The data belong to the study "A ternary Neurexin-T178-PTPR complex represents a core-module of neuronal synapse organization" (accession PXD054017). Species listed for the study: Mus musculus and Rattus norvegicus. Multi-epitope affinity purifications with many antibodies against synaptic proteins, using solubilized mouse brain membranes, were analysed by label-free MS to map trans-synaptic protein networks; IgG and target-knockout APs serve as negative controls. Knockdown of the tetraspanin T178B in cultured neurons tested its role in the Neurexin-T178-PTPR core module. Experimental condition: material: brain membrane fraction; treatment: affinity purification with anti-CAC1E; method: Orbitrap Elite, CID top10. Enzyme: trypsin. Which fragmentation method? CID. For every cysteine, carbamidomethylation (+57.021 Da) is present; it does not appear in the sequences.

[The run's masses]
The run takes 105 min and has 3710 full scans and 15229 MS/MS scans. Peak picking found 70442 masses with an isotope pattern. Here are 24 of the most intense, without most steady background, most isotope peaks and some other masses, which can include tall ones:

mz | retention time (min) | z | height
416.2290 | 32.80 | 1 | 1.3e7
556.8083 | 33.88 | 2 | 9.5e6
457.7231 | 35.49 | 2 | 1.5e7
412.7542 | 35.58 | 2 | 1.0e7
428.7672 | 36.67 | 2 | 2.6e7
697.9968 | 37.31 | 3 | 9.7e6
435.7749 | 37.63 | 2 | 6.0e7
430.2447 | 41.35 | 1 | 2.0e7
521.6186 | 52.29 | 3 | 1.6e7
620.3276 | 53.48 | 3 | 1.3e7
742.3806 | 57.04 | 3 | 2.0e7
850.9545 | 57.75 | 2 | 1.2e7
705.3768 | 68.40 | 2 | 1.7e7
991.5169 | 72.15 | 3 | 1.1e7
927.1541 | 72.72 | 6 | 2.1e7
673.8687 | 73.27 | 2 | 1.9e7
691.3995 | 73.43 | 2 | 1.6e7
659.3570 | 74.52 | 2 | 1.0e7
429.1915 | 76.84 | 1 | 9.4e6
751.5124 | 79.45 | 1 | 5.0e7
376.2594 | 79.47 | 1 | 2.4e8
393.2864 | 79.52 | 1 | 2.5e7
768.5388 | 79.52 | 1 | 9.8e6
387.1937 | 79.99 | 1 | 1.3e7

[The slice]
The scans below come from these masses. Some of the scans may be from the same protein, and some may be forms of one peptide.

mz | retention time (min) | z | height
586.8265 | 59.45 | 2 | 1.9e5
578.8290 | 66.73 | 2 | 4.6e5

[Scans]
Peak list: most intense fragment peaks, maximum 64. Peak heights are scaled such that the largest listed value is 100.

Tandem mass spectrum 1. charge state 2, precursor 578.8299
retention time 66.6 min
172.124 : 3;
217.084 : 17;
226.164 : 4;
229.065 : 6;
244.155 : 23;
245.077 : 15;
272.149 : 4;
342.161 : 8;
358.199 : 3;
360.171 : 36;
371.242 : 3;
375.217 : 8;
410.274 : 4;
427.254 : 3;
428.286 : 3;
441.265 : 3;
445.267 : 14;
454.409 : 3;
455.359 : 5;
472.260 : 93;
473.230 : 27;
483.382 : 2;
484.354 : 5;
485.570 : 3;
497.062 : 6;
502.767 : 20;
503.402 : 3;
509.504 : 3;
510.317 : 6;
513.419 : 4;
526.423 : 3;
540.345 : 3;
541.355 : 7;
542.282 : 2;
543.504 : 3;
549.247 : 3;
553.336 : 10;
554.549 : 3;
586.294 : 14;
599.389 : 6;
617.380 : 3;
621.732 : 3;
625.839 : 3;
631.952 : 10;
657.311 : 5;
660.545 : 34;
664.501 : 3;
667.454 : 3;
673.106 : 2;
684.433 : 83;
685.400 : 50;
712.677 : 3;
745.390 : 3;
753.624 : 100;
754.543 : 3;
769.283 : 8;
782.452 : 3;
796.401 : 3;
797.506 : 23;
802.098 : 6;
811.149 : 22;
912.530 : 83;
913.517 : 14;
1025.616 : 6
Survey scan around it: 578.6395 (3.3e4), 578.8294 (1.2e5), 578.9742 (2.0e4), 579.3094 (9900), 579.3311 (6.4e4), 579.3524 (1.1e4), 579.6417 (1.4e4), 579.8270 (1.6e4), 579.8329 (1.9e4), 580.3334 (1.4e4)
Assignments:
375.22 → y(3) +MPK
472.26 → y(4) +P
684.43 → y(6) +LV
797.51 → y(7) +L
912.53 → y(8) +D
1025.62 → y(9) +L
360.17 → b(3) +MLD
473.23 → b(4) +L
685.40 → b(6) +LV
782.45 → b(7) +P
913.52 → b(8) +M
342.16 → b(3)-H2O
Sequence: MLDLLVPMPK (prob. 99%)
From: Voltage-dependent R-type calcium channel subunit alpha-1E (Cacna1e, Q61290, Mus musculus)

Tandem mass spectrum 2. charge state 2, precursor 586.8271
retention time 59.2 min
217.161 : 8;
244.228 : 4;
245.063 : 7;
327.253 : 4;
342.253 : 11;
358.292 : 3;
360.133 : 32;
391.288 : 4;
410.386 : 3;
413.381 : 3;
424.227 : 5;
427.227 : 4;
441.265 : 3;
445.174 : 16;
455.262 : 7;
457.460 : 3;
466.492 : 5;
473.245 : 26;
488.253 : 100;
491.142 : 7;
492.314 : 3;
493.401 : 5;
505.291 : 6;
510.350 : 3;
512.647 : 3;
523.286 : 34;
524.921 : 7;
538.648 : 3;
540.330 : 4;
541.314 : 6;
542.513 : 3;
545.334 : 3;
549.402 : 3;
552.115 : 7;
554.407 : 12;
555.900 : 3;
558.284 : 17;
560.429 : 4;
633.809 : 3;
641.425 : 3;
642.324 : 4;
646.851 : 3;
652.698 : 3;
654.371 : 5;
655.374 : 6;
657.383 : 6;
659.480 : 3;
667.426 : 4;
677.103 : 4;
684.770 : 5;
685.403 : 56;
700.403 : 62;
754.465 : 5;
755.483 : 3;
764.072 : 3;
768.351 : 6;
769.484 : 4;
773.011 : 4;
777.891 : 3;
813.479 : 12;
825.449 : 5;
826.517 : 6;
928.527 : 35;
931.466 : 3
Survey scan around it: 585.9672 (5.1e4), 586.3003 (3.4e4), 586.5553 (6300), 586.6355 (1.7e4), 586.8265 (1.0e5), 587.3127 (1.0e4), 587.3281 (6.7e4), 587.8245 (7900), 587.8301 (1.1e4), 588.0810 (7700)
Relative to scan 1, this peptide measures about 15.99 Da heavier. Recurring here: that scan's b(6). Moved by the same mass: scan 1's y(4) to 488.25, y(8) to 928.53.
Assignments:
488.25 → y(4)
700.40 → y(6) +LV
813.48 → y(7) +L
928.53 → y(8) +D
473.25 → b(4)
685.40 → b(6) +LV
441.27 → int DLLV
Sequence: MLDLLVPM(+15.99)PK (prob. 90%)
From: Voltage-dependent R-type calcium channel subunit alpha-1E (Cacna1e, Q61290, Mus musculus)

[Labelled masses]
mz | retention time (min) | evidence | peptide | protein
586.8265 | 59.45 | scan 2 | MLDLLVPM(+15.99)PK | Cacna1e
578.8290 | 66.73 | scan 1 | MLDLLVPMPK | Cacna1e